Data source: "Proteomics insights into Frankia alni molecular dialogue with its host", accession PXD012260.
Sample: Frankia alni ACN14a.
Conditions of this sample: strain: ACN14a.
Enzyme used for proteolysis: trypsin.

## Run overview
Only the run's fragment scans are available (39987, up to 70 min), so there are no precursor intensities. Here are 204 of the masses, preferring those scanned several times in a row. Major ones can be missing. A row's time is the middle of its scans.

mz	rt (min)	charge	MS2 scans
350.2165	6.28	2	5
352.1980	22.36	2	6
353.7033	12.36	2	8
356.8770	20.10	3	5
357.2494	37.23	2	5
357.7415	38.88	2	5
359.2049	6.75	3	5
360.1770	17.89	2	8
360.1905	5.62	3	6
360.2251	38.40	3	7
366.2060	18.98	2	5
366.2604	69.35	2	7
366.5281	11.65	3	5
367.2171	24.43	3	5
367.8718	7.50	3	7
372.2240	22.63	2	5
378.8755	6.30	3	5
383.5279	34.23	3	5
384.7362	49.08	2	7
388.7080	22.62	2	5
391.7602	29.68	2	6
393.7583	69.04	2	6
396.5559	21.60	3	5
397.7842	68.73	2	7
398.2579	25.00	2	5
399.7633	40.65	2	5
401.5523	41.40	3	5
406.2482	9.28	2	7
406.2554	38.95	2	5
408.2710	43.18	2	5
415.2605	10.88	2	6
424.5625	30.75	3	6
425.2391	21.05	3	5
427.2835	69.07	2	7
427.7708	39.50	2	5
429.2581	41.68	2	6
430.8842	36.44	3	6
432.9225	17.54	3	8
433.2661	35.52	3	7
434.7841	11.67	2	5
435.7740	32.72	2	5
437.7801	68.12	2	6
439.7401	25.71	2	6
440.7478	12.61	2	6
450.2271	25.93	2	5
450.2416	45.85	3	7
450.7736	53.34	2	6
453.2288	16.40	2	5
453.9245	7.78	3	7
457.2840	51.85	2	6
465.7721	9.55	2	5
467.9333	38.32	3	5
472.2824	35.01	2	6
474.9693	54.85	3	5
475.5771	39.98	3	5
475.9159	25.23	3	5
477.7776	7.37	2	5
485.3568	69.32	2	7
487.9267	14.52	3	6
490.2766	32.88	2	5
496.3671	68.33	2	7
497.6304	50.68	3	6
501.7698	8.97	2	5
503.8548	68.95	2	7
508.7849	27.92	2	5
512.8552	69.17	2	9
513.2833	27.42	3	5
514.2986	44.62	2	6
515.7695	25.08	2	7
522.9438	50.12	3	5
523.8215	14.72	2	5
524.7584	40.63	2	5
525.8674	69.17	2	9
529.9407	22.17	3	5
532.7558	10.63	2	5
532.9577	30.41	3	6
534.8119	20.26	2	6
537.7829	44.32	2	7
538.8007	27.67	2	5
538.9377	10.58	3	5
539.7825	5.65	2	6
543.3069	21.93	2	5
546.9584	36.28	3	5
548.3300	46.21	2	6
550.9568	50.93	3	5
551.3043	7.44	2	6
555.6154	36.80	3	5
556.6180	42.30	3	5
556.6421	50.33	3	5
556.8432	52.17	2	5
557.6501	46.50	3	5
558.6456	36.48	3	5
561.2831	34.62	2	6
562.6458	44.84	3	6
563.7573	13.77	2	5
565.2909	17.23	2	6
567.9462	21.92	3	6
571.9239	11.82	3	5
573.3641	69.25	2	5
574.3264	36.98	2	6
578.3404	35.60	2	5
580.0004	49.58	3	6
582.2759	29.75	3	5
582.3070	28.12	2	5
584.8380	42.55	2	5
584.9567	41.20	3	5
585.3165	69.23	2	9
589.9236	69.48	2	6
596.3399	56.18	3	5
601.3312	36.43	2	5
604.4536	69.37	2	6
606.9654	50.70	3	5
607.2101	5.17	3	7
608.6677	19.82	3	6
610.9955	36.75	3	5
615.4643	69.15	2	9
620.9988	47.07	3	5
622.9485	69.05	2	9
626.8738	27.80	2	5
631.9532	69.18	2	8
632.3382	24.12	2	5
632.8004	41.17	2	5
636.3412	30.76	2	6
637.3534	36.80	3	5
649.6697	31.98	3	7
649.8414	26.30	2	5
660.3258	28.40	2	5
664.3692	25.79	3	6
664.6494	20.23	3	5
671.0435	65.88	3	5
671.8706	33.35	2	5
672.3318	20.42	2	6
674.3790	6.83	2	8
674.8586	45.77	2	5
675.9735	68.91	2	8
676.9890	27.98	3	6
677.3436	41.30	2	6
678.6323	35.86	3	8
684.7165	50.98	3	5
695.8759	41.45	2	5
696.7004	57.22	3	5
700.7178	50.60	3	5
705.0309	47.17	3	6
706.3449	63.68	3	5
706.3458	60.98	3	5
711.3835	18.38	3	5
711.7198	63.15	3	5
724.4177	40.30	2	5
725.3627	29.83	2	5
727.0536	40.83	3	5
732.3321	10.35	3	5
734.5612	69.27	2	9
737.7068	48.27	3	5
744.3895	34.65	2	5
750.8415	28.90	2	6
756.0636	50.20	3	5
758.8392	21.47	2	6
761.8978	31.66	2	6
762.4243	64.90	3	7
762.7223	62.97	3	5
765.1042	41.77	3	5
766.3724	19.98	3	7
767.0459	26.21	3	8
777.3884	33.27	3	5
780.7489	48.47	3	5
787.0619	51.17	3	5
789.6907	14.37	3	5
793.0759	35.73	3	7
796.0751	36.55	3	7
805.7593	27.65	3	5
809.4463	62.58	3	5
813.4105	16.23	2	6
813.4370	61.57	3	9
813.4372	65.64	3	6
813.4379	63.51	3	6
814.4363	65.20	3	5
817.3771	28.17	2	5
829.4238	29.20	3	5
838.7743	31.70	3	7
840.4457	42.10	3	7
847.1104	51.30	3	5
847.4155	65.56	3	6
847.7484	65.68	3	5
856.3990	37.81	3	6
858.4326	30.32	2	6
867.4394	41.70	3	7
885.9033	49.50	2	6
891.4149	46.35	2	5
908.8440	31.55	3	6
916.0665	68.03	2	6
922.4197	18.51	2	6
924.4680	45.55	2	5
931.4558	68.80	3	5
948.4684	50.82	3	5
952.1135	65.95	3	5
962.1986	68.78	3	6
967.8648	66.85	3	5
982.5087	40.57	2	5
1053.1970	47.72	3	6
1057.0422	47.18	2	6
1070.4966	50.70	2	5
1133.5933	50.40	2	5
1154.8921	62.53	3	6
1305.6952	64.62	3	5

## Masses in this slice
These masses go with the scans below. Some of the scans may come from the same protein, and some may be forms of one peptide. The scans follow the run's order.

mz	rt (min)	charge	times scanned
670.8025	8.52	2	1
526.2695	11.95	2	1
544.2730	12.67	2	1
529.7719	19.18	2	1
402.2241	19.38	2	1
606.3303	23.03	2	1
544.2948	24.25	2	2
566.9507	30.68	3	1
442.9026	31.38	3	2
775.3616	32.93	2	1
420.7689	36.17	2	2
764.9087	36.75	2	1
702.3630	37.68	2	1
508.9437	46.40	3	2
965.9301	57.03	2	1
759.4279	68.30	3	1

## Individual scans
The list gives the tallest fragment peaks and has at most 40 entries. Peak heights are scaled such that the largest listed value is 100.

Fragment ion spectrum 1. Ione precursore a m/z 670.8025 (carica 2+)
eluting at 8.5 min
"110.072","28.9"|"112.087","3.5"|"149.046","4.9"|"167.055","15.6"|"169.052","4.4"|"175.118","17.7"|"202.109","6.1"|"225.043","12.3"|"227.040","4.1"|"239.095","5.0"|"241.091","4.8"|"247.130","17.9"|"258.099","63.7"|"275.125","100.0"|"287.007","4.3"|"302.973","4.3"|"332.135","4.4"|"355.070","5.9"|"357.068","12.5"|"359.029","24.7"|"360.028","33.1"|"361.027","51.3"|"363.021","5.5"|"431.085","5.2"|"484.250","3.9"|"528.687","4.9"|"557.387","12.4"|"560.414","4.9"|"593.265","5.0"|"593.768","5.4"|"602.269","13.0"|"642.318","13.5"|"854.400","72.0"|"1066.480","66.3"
Fragment assignments:
175.12	y1
484.25	y4
642.32	y6
854.40	y8
1066.48	y10
602.27	y11(2+)
275.13	b2
593.27	y11-H2O(2+)
593.77	y11-NH3(2+)
247.13	a2
110.07	H immonium
112.09	R-NH3 immonium
Sequence: HHPDPDASPPDR
Probability correct: 99%
Source protein: Uncharacterized protein (FRAAL3545, Q0RJX2)

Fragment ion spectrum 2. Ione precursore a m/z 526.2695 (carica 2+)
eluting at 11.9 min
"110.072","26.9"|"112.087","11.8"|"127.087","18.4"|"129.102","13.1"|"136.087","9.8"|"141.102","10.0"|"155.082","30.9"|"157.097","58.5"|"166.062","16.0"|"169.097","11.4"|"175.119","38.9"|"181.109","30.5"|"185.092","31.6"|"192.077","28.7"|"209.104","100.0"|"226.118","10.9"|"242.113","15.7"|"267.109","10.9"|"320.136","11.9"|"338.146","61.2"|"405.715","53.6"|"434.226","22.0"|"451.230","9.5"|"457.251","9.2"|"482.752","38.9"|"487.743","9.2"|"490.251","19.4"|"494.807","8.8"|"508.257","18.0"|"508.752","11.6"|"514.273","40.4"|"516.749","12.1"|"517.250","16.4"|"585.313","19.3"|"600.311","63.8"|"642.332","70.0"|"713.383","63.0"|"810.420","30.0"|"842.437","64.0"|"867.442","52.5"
Fragment assignments:
175.12	y1
457.25	y5
514.27	y6
585.31	y7
642.33	y8
810.42	y10
405.72	y10(2+)
867.44	y11
434.23	y11(2+)
482.75	y12(2+)
185.09	b2
242.11	b3
157.10	a2
127.09	PG-CO internal
141.10	PA-CO internal
155.08	PG internal
169.10	PA internal
226.12	GPA internal
112.09	R-NH3 immonium
Sequence: SPGPAGAGGPGAR
Probability correct: 99%
Source protein: Phosphoesterase (FRAAL0888, Q0RSB0)
Apparently also in the isolation window: AHELPEQAR/2 at m/z 525.77, with b2 209.10, b3 338.15, b4 451.23, y5 600.31, y7 842.44

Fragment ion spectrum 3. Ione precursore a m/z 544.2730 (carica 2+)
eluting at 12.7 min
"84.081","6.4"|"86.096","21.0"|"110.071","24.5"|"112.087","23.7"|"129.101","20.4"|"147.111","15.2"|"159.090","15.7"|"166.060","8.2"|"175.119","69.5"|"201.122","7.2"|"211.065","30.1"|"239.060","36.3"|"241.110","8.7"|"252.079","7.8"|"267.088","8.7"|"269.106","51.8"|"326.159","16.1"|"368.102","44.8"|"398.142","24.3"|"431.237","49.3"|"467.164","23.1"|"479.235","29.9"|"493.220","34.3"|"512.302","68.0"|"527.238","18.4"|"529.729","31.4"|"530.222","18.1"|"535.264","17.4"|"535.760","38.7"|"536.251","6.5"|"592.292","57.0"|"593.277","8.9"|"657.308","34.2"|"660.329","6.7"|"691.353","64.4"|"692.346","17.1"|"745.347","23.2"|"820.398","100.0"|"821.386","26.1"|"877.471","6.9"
Fragment assignments:
175.12	y1
431.24	y4
745.35	y7
657.31	b5
326.16	b2-NH3
535.26	p-H2O(2+)
535.76	p-NH3(2+)
112.09	R-NH3 immonium
159.09	W immonium
Sequence: WRAQDAANR
Probability correct: 90%
Source protein: Uncharacterized protein (FRAAL3545, Q0RJX2)

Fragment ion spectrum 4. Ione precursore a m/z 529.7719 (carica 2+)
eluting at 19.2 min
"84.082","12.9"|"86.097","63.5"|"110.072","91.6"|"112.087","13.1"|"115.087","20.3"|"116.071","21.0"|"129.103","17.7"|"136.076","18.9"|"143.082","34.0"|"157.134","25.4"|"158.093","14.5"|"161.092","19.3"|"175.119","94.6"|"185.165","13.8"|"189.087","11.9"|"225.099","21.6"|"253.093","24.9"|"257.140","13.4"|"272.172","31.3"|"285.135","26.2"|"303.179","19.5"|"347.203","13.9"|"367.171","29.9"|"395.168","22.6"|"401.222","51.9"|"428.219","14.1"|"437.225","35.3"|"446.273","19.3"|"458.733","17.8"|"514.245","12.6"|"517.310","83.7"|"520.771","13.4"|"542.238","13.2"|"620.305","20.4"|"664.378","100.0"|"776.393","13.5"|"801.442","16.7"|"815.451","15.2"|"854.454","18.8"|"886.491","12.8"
Fragment assignments:
175.12	y1
347.20	y3
446.27	y4
517.31	y5
664.38	y6
801.44	y7
401.22	y7(2+)
458.73	y8(2+)
143.08	b2
395.17	b4
542.24	b5
158.09	y1-NH3
115.09	a2
367.17	a4
514.25	a5
520.77	p-H2O(2+)
225.10	DH-CO internal
253.09	DH internal
257.14	HF-CO internal
285.14	HF internal
110.07	H immonium
112.09	R-NH3 immonium
Sequence: AADHFAVTAR
Probability correct: 99%
Source protein: Aminopyrimidine aminohydrolase (FRAAL1555, Q0RQG4)

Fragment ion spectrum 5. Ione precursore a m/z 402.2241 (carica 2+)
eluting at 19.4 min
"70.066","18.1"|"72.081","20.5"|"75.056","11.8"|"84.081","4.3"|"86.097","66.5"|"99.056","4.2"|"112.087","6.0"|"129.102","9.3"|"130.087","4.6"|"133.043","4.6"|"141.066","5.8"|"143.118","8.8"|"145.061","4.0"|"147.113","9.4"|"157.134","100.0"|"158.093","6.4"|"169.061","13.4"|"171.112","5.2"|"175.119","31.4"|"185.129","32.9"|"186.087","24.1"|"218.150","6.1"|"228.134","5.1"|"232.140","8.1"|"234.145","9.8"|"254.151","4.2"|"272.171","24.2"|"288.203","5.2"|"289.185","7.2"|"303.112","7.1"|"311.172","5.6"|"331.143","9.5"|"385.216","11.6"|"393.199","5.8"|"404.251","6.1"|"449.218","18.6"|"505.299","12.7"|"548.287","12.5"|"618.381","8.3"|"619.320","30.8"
Fragment assignments:
147.11	y1
218.15	y2
289.19	y3
449.22	y4
548.29	y5
619.32	y6
185.13	b2
129.10	y1-H2O
130.09	y1-NH3
157.13	a2
143.12	AV-CO internal
171.11	AV internal
303.11	C[Carbamidomethyl]AA internal
331.14	AVC[Carbamidomethyl] internal
72.08	V immonium
84.08	K-NH3 immonium
86.10	L/I immonium
133.04	C(cam) immonium
Sequence: ALAVC[Carbamidomethyl]AAK
Probability correct: 99%
Source protein: Aminopyrimidine aminohydrolase (FRAAL1555, Q0RQG4)

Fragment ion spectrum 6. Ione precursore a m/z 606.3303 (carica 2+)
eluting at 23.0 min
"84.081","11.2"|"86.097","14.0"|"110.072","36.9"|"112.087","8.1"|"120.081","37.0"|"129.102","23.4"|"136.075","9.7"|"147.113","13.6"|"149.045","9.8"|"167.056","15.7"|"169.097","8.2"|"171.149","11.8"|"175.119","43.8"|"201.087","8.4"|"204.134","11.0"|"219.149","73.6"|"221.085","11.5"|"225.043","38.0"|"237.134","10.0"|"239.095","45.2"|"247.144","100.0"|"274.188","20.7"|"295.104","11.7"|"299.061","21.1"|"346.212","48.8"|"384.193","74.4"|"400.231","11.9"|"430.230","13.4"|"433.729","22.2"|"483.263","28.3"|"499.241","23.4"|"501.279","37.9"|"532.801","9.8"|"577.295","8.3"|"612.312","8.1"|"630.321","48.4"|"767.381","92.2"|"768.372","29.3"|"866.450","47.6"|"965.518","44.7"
Fragment assignments:
175.12	y1
400.23	y4
501.28	y5
630.32	y6
767.38	y7
384.19	y7(2+)
866.45	y8
433.73	y8(2+)
965.52	y9
483.26	y9(2+)
532.80	y10(2+)
247.14	b2
346.21	b3
612.31	y6-H2O
219.15	a2
169.10	PA internal
237.13	VH internal
110.07	H immonium
112.09	R-NH3 immonium
120.08	F immonium
Sequence: FVVVHETGPAR
Probability correct: 99%
Source protein: Phosphoesterase (FRAAL0888, Q0RSB0)

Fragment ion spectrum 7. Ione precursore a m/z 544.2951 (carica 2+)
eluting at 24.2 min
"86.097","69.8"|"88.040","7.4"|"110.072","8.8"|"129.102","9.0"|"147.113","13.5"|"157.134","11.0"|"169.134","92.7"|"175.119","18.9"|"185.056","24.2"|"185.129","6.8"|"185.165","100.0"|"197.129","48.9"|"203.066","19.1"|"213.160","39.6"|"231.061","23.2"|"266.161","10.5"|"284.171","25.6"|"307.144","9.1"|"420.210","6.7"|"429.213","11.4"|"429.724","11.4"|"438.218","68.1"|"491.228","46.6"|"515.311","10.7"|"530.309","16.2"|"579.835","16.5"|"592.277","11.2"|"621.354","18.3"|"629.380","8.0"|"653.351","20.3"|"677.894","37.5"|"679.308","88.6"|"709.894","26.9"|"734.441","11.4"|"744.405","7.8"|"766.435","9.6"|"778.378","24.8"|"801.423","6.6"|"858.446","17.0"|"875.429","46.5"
Fragment assignments:
147.11	y1
307.14	y2
491.23	y4
592.28	y5
679.31	y6
778.38	y7
875.43	y8
438.22	y8(2+)
213.16	b2
129.10	y1-H2O
429.21	y8-H2O(2+)
185.17	a2
169.13	VP-CO internal
197.13	VP internal
86.10	L/I immonium
Sequence: IVPVSTPSC[Carbamidomethyl]K
Probability correct: 99%
Source protein: Glucosidase (FRAAL3656, Q0RJL3)

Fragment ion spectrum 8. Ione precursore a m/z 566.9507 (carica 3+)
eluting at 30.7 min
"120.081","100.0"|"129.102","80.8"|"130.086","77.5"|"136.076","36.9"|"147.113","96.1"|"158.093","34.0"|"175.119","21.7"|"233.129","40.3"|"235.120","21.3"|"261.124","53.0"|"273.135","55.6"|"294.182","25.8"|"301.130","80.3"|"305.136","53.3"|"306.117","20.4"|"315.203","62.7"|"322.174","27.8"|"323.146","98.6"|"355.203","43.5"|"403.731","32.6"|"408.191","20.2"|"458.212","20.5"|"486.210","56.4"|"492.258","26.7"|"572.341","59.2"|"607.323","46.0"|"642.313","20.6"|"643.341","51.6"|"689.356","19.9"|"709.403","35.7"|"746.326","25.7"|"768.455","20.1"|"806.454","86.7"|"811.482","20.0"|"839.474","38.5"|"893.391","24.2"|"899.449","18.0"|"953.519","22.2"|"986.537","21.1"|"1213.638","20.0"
Fragment assignments:
147.11	y1
315.20	y3
572.34	y6
709.40	y7
355.20	y7(2+)
806.45	y8
403.73	y8(2+)
953.52	y9
1213.64	y11
607.32	y11(2+)
323.15	b3
486.21	b4
746.33	b6
893.39	b7
129.10	y1-H2O
130.09	y1-NH3
305.14	b3-H2O
306.12	b3-NH3
158.09	a2
458.21	a4
233.13	YP-CO internal
235.12	PH internal
261.12	YP internal
273.14	HY-CO internal
301.13	HY internal
408.19	PYF internal
492.26	PHGSL internal
120.08	F immonium
136.08	Y immonium
Sequence: NAHYPYFPHGSLPAK
Probability correct: 99%
Source protein: Glucosidase (FRAAL3656, Q0RJL3)

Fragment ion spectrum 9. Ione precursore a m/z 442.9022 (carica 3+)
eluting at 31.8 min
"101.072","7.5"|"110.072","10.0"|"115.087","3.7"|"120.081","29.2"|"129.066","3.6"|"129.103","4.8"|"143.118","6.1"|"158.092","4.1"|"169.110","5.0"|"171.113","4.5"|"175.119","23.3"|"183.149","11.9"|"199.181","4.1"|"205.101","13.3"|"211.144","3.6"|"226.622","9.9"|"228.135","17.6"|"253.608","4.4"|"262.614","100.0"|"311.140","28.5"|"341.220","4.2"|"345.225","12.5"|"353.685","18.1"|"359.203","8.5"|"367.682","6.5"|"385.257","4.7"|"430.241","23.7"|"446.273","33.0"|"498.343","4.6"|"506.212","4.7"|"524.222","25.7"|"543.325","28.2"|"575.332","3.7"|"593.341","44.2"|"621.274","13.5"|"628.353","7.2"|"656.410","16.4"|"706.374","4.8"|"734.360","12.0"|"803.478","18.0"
Fragment assignments:
175.12	y1
345.23	y3
446.27	y4
593.34	y5
803.48	y7
205.10	b3(2+)
524.22	b4
262.61	b4(2+)
621.27	b5
311.14	b5(2+)
734.36	b6
367.68	b6(2+)
158.09	y1-NH3
575.33	y5-H2O
506.21	b4-H2O
253.61	b4-H2O(2+)
143.12	GL-CO internal
171.11	GL internal
183.15	PL-CO internal
211.14	PL internal
110.07	H immonium
120.08	F immonium
Sequence: HRDDPLFTGLR
Probability correct: 99%
Source protein: Uncharacterized protein (FRAAL3545, Q0RJX2)
Apparently also in the isolation window: AGVLLAPSR/2 at m/z 442.27, with b2 129.07, b3 228.14, b4 341.22, y3 359.20, y4 430.24, y5 543.33, y6 656.41

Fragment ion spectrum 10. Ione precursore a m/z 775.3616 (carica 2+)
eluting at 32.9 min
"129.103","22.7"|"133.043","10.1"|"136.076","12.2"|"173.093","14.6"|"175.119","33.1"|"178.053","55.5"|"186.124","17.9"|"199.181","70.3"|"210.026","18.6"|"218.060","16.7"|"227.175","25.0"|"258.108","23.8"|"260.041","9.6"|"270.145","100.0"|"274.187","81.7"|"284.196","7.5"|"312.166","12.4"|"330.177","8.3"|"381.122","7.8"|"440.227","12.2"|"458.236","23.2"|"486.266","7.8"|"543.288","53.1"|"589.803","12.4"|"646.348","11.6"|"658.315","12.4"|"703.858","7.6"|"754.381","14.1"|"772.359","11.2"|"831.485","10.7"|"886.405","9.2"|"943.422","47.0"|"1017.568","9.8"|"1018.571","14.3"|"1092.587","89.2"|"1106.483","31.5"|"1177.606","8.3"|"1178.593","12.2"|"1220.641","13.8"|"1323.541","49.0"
Fragment assignments:
175.12	y1
274.19	y2
486.27	y4
543.29	y5
658.32	y6
772.36	y7
886.41	y8
943.42	y9
1106.48	y10
1323.54	y12
227.18	b2
284.20	b3
199.18	a2
218.06	GC[Carbamidomethyl] internal
381.12	GC[Carbamidomethyl]Y internal
133.04	C(cam) immonium
136.08	Y immonium
Sequence: LIGC[Carbamidomethyl]YGNNDGPDVR
Probability correct: 90%
Source protein: Phosphoesterase (FRAAL0888, Q0RSB0)
Apparently also in the isolation window: GSGKQPVATTMAFVR/2 at m/z 775.41, with b4 330.18, b5 458.24, y10 1092.59, y11 1220.64

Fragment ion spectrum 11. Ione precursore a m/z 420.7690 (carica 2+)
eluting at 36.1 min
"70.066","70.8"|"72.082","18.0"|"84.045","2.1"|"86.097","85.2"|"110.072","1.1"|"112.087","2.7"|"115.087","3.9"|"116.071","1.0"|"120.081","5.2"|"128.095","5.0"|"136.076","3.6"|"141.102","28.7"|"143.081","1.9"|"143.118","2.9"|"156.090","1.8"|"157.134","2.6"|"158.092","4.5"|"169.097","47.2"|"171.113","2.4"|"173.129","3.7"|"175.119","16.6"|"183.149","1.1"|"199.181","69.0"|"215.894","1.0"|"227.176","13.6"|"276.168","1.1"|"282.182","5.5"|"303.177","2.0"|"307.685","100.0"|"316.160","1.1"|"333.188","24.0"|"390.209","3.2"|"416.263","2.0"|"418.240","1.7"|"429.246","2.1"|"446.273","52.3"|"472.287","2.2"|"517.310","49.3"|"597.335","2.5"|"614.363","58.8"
Fragment assignments:
175.12	y1
276.17	y2
333.19	y3
446.27	y4
517.31	y5
614.36	y6
307.69	y6(2+)
227.18	b2
158.09	y1-NH3
316.16	y3-NH3
429.25	y4-NH3
597.34	y6-NH3
199.18	a2
141.10	PA-CO internal
143.12	IG-CO internal
169.10	PA internal
171.11	IG internal
282.18	LPA internal
70.07	P immonium
86.10	L/I immonium
112.09	R-NH3 immonium
Sequence: LLPAIGTR
Probability correct: 99%
Source protein: Uncharacterized protein (FRAAL3545, Q0RJX2)

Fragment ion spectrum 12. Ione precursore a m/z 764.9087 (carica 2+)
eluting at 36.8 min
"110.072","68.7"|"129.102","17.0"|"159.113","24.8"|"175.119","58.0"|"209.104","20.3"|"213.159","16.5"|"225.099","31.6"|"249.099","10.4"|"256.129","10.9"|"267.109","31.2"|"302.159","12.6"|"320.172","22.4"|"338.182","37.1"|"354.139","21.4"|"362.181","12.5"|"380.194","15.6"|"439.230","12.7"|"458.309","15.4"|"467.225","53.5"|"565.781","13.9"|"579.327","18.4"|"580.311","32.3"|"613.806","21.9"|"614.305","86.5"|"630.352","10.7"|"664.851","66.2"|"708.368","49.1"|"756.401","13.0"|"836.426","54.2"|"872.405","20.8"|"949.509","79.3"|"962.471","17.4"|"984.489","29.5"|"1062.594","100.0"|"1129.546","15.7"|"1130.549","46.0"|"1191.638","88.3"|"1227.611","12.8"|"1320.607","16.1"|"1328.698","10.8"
Fragment assignments:
175.12	y1
579.33	y4
708.37	y5
836.43	y6
949.51	y7
1062.59	y8
1191.64	y9
1328.70	y10
664.85	y10(2+)
338.18	b3
467.23	b4
580.31	b5
320.17	b3-H2O
439.23	a4
756.40	p-NH3(2+)
225.10	SH internal
249.10	HE-H2O internal
267.11	HE internal
354.14	SHE internal
362.18	HEL-H2O internal
380.19	HEL internal
110.07	H immonium
Sequence: ISHELLQEQYLR
Probability correct: 99%
Source protein: Uncharacterized protein (FRAAL3545, Q0RJX2)

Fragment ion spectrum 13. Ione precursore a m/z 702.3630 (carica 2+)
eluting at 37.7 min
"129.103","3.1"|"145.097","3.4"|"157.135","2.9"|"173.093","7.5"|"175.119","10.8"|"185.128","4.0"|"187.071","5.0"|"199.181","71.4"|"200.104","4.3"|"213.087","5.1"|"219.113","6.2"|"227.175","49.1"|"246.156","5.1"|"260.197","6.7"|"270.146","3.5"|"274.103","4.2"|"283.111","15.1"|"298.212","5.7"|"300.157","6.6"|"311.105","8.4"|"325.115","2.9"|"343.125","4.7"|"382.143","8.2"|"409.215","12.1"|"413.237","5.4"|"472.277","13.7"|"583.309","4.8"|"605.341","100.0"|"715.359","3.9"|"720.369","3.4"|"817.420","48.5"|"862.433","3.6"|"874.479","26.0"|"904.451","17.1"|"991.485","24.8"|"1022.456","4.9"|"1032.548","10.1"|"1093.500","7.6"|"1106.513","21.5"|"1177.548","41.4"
Fragment assignments:
175.12	y1
246.16	y2
409.22	y3
605.34	y5
720.37	y6
817.42	y7
904.45	y8
991.49	y9
1106.51	y10
1177.55	y11
227.18	b2
298.21	b3
413.24	b4
199.18	a2
157.14	LA-CO internal
185.13	LA internal
187.07	AD internal
213.09	PD internal
274.10	ADS internal
300.16	LAD internal
Sequence: LLADSSPDPVYAR
Probability correct: 99%
Source protein: Aminopyrimidine aminohydrolase (FRAAL1555, Q0RQG4)
Apparently also in the isolation window: M[Oxidation]YAC[Carbamidomethyl]FDQPDLK/2 at m/z 702.30, with y2 260.20, b2 311.11, b3 382.14, y4 472.28, y6 715.36, y7 862.43, y8 1022.46, y9 1093.50

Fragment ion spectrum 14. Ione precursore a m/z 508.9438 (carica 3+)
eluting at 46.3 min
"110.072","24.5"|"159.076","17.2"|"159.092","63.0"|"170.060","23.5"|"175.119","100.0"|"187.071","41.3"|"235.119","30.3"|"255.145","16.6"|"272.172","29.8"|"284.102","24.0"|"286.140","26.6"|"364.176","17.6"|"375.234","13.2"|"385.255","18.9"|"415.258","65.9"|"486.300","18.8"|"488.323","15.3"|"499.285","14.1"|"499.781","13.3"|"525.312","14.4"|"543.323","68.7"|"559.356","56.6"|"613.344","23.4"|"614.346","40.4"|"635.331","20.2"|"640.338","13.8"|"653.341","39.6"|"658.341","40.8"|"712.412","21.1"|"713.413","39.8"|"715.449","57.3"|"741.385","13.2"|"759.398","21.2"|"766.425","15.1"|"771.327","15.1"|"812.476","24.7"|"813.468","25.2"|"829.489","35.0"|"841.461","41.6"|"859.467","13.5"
Fragment assignments:
175.12	y1
272.17	y2
385.26	y3
486.30	y4
543.32	y5
759.40	y7
235.12	b2
653.34	b6
766.43	b7
255.15	y2-NH3
525.31	y5-H2O
640.34	y6-H2O
741.39	y7-H2O
364.18	b3-H2O
635.33	b6-H2O
159.08	TG internal
110.07	H immonium
Sequence: HPFLTGLTDGTLPR
Probability correct: 99%
Source protein: Aminopyrimidine aminohydrolase (FRAAL1555, Q0RQG4)

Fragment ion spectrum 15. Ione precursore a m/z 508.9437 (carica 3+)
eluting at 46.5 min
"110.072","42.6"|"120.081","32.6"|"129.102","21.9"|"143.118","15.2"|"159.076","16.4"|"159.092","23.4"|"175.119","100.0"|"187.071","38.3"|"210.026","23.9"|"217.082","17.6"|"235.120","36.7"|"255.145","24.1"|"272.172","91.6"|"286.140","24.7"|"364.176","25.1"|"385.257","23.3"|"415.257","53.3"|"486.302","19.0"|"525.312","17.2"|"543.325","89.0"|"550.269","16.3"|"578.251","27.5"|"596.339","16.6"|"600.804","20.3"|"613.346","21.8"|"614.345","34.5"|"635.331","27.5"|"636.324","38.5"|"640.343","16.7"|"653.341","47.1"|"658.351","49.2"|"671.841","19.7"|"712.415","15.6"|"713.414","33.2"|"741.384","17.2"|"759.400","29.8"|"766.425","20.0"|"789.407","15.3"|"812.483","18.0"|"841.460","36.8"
Same precursor as scan 14 and at about the same time. The peaks in common include that scan's b6, b7, y1, y2, y3, y4, y5 and y7.
Fragment assignments:
175.12	y1
272.17	y2
385.26	y3
486.30	y4
543.33	y5
658.35	y6
759.40	y7
235.12	b2
653.34	b6
766.43	b7
255.15	y2-NH3
525.31	y5-H2O
640.34	y6-H2O
741.38	y7-H2O
364.18	b3-H2O
635.33	b6-H2O
159.08	TG internal
217.08	TD internal
110.07	H immonium
120.08	F immonium
Sequence: HPFLTGLTDGTLPR
Probability correct: 99%
Source protein: Aminopyrimidine aminohydrolase (FRAAL1555, Q0RQG4)

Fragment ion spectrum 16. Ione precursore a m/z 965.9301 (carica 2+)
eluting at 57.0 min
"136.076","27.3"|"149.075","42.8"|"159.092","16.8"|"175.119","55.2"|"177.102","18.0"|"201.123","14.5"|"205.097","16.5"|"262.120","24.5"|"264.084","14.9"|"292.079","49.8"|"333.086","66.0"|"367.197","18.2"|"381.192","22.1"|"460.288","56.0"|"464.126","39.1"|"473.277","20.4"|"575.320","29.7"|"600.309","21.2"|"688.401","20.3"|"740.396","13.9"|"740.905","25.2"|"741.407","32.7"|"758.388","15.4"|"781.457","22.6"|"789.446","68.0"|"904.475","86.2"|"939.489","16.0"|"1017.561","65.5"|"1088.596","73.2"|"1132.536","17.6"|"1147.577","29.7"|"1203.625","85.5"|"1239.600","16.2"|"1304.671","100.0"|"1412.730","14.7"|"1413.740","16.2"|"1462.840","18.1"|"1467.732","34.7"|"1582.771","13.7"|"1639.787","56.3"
Fragment assignments:
175.12	y1
460.29	y4
575.32	y5
688.40	y6
789.45	y7
904.48	y8
1017.56	y9
1088.60	y10
1203.63	y11
1304.67	y12
1467.73	y13
1582.77	y14
1639.79	y15
292.08	b2
464.13	b4
264.08	a2
333.09	C[Carbamidomethyl]GD internal
136.08	Y immonium
Sequence: MC[Carbamidomethyl]GDYTDALDTIDTALR
Probability correct: 99%
Source protein: Uncharacterized protein (FRAAL3545, Q0RJX2)

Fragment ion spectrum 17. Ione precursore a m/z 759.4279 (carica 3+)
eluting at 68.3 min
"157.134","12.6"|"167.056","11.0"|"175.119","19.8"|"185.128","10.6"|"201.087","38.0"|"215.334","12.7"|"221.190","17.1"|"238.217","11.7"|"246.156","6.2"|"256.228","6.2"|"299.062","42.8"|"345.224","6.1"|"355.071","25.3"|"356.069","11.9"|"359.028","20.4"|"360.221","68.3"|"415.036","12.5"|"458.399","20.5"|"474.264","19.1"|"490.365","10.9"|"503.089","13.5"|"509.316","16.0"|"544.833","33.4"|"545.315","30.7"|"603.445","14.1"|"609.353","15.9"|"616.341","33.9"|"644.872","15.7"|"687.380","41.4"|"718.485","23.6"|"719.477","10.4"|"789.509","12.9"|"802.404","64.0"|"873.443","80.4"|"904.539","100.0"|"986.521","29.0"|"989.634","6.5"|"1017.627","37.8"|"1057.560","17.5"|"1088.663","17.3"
Fragment assignments: none made
Sequence: no reliable match

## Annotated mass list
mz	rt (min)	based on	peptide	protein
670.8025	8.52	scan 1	HHPDPDASPPDR	Uncharacterized protein (Q0RJX2)
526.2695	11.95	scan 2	SPGPAGAGGPGAR	Phosphoesterase (Q0RSB0)
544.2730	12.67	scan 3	WRAQDAANR	Uncharacterized protein (Q0RJX2)
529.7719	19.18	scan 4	AADHFAVTAR	Aminopyrimidine aminohydrolase (Q0RQG4)
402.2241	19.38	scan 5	ALAVC[Carbamidomethyl]AAK	Aminopyrimidine aminohydrolase (Q0RQG4)
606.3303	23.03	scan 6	FVVVHETGPAR	Phosphoesterase (Q0RSB0)
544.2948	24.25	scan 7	IVPVSTPSC[Carbamidomethyl]K	Glucosidase (Q0RJL3)
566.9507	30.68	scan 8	NAHYPYFPHGSLPAK	Glucosidase (Q0RJL3)
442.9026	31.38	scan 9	HRDDPLFTGLR	Uncharacterized protein (Q0RJX2)
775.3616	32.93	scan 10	LIGC[Carbamidomethyl]YGNNDGPDVR	Phosphoesterase (Q0RSB0)
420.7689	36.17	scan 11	LLPAIGTR	Uncharacterized protein (Q0RJX2)
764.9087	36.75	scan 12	ISHELLQEQYLR	Uncharacterized protein (Q0RJX2)
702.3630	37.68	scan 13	LLADSSPDPVYAR	Aminopyrimidine aminohydrolase (Q0RQG4)
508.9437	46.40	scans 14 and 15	HPFLTGLTDGTLPR	Aminopyrimidine aminohydrolase (Q0RQG4)
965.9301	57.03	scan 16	MC[Carbamidomethyl]GDYTDALDTIDTALR	Uncharacterized protein (Q0RJX2)
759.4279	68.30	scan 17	not assigned	-

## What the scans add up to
- Scans 1, 3, 9, 11, 12 and 16: 6 peptides of Uncharacterized protein (FRAAL3545, Q0RJX2). These scans cover residues 200-210, 290-326, 348-356 and 429-440 of its 444 residues.
- Scans 2, 6 and 10: 3 peptides of Phosphoesterase (FRAAL0888, Q0RSB0). These scans cover residues 50-63, 79-89 and 121-133 of its 189 residues.
- Scans 4, 5, 13, 14 and 15: 4 peptides of Aminopyrimidine aminohydrolase (FRAAL1555, Q0RQG4). These scans cover residues 30-43, 63-70, 164-176 and 212-221 of its 238 residues.
- Scans 7 and 8: 2 peptides of Glucosidase (FRAAL3656, Q0RJL3). These scans cover residues 31-40 and 93-107 of its 138 residues.